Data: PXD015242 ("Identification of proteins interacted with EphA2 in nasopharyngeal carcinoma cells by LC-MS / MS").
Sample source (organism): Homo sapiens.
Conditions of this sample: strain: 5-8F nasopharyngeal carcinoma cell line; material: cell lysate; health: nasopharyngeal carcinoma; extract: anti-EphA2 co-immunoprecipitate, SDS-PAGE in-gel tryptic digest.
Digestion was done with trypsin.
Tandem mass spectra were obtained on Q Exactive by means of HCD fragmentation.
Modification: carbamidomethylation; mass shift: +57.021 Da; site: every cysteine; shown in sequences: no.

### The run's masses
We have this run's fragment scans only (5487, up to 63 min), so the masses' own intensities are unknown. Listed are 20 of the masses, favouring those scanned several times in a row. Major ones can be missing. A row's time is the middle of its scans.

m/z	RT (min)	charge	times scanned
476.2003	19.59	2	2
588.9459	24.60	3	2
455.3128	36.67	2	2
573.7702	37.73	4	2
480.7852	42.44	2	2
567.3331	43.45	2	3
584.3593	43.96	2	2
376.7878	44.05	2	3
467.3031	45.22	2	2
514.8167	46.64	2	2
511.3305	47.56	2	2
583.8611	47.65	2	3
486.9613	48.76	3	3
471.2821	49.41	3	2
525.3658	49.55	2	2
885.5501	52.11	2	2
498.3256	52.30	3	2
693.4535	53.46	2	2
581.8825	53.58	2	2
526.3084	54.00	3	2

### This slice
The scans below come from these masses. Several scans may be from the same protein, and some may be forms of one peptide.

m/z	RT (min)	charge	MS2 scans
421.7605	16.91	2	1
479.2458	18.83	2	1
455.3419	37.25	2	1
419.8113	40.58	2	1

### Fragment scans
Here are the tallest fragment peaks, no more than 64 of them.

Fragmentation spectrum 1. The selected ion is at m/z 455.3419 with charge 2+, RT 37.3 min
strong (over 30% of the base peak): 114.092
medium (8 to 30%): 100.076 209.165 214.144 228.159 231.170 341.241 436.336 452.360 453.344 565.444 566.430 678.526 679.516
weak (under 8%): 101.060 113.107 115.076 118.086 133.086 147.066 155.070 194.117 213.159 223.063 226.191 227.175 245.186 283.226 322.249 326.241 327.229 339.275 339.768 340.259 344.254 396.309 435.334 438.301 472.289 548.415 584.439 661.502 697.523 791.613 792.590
Best match: LLLLLLLV 0.10; or LILILLIV 0.10; or IIILLILV 0.10; or ILLILILV 0.10
The I/L forms fit the peaks equally well.
From: Translocon-associated protein subunit alpha (SSR1, P43307) (or a close relative), if the peptide is right
Labelled peaks under the best match: {"100.076": "y(1)-H2O", "118.086": "y(1)", "209.165": "b(2)-H2O", "213.159": "y(2)-H2O", "227.175": "b(2)", "231.170": "y(2)", "322.249": "b(3)-H2O", "340.259": "b(3)", "344.254": "y(3)", "435.334": "b(4)-H2O", "453.344": "b(4)", "548.415": "b(5)-H2O", "566.430": "b(5)", "661.502": "b(6)-H2O", "679.516": "b(6)", "792.590": "b(7)"}

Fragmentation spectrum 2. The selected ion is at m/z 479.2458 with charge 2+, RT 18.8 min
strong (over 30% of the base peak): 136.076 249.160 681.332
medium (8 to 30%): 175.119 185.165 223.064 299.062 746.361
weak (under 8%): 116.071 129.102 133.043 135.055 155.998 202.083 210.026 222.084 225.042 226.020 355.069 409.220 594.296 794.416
Best match: YLSNAYAR 0.90
From: Chloride intracellular channel protein 1 (CLIC1, O00299)
Labelled peaks: {"136.076": "imm Y", "175.119": "y(1)", "202.083": "int. SN", "249.160": "a(2)", "409.220": "y(3)", "594.296": "y(5)", "681.332": "y(6)", "794.416": "y(7)"}

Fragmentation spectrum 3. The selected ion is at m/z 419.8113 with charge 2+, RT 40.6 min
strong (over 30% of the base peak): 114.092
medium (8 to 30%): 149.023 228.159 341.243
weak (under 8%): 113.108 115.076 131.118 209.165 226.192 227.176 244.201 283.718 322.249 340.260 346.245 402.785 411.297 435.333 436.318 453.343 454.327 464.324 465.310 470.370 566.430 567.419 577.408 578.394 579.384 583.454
Best match: none found

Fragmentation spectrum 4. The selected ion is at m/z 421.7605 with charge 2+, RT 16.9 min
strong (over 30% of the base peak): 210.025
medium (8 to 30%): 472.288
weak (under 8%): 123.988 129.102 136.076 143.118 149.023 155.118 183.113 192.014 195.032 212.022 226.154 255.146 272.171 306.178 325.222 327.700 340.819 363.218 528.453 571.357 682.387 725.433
Best match: unidentified

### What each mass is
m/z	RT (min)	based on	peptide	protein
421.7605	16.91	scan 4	unknown	-
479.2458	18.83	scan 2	YLSNAYAR	CLIC1
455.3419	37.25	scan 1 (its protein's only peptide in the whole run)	LLLLLLLV (only a guess)	SSR1 (or a close relative), if the peptide is right (rests on one peptide)
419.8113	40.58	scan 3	unknown	-